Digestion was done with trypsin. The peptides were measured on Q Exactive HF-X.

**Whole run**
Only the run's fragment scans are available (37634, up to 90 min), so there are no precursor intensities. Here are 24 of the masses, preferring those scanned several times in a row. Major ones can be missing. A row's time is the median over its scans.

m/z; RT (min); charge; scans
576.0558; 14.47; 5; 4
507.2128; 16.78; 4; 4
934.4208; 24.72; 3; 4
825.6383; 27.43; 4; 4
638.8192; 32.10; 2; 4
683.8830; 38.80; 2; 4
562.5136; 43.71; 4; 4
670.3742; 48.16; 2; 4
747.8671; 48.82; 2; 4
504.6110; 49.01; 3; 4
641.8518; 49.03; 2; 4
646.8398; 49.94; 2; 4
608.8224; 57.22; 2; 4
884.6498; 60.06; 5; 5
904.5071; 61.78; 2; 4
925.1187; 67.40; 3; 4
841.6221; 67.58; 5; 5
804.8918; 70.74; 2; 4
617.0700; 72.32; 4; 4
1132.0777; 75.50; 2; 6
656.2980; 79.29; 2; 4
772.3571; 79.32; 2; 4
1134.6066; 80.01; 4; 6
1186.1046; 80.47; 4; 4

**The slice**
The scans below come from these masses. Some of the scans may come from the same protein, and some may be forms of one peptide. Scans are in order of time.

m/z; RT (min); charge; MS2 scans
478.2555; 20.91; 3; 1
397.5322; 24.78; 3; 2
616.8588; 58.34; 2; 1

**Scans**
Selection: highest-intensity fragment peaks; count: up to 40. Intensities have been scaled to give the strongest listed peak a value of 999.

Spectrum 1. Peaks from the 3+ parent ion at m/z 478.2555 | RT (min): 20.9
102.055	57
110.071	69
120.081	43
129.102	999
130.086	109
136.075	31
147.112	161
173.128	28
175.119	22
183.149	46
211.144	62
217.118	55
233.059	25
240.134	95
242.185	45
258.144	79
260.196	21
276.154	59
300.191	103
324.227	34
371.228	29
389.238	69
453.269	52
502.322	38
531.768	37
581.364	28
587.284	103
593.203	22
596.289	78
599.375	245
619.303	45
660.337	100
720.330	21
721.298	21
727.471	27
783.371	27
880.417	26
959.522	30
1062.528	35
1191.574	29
Plausible peptides:
1. ELYLEDAPLELK 0.90
Labelled peaks:
129.102 y1-18
599.375 y5
147.112 y1
130.086 y1-17
300.191 y5^2
389.238 y3
102.055 a1
453.269 internal PLEL
242.185 y2-18
502.322 y4
136.075 imm Y
371.228 y3-18
581.364 y5-18
260.196 y2

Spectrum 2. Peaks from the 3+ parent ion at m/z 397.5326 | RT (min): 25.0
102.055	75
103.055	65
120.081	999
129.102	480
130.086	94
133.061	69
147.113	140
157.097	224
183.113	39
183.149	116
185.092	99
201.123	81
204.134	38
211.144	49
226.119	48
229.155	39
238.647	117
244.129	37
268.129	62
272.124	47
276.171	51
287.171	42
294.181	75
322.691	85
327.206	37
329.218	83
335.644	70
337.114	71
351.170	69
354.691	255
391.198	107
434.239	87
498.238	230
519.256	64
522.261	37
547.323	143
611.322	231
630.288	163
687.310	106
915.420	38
Plausible peptides:
1. NLYLGH(+57.02)SSDK 0.40
Labelled peaks:
129.102 y1-18
630.288 y5
147.113 y1
391.198 b3
687.310 y6
130.086 y1-17
335.644 y6-17^2
244.129 y2-18

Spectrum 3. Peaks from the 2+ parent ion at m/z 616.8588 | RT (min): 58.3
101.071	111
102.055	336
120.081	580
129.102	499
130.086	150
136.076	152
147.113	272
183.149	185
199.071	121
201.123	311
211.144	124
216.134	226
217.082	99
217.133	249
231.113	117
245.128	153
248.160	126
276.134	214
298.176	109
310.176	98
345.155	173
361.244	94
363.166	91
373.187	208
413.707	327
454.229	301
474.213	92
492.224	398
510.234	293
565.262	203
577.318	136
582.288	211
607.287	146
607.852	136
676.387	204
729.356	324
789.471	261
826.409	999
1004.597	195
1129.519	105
Plausible peptides:
1. DLSLKVETLSK 0.90
Labelled peaks:
129.102 y1-18
102.055 imm E
201.123 a2
147.113 y1
216.134 y2-18
676.387 y6
1004.597 y9
130.086 y1-17
607.852 p-18^2
577.318 y5

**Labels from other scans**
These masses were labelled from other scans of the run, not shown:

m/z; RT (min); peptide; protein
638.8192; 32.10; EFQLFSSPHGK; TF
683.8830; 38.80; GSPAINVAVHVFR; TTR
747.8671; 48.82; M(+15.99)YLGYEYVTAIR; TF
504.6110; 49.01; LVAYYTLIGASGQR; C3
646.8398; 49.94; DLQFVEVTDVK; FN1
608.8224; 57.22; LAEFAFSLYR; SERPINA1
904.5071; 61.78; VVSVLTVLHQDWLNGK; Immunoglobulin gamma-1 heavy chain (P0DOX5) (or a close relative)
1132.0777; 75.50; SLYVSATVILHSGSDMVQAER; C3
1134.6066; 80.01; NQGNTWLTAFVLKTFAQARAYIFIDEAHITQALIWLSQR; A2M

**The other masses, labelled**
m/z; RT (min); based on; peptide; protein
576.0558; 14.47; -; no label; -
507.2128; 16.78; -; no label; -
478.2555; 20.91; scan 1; ELYLEDAPLELK; -
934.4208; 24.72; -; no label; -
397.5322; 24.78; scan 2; NLYLGH(+57.02)SSDK (only a guess); -
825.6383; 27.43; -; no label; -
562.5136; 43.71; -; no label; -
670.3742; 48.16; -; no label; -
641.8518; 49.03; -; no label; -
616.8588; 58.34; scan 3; DLSLKVETLSK; -
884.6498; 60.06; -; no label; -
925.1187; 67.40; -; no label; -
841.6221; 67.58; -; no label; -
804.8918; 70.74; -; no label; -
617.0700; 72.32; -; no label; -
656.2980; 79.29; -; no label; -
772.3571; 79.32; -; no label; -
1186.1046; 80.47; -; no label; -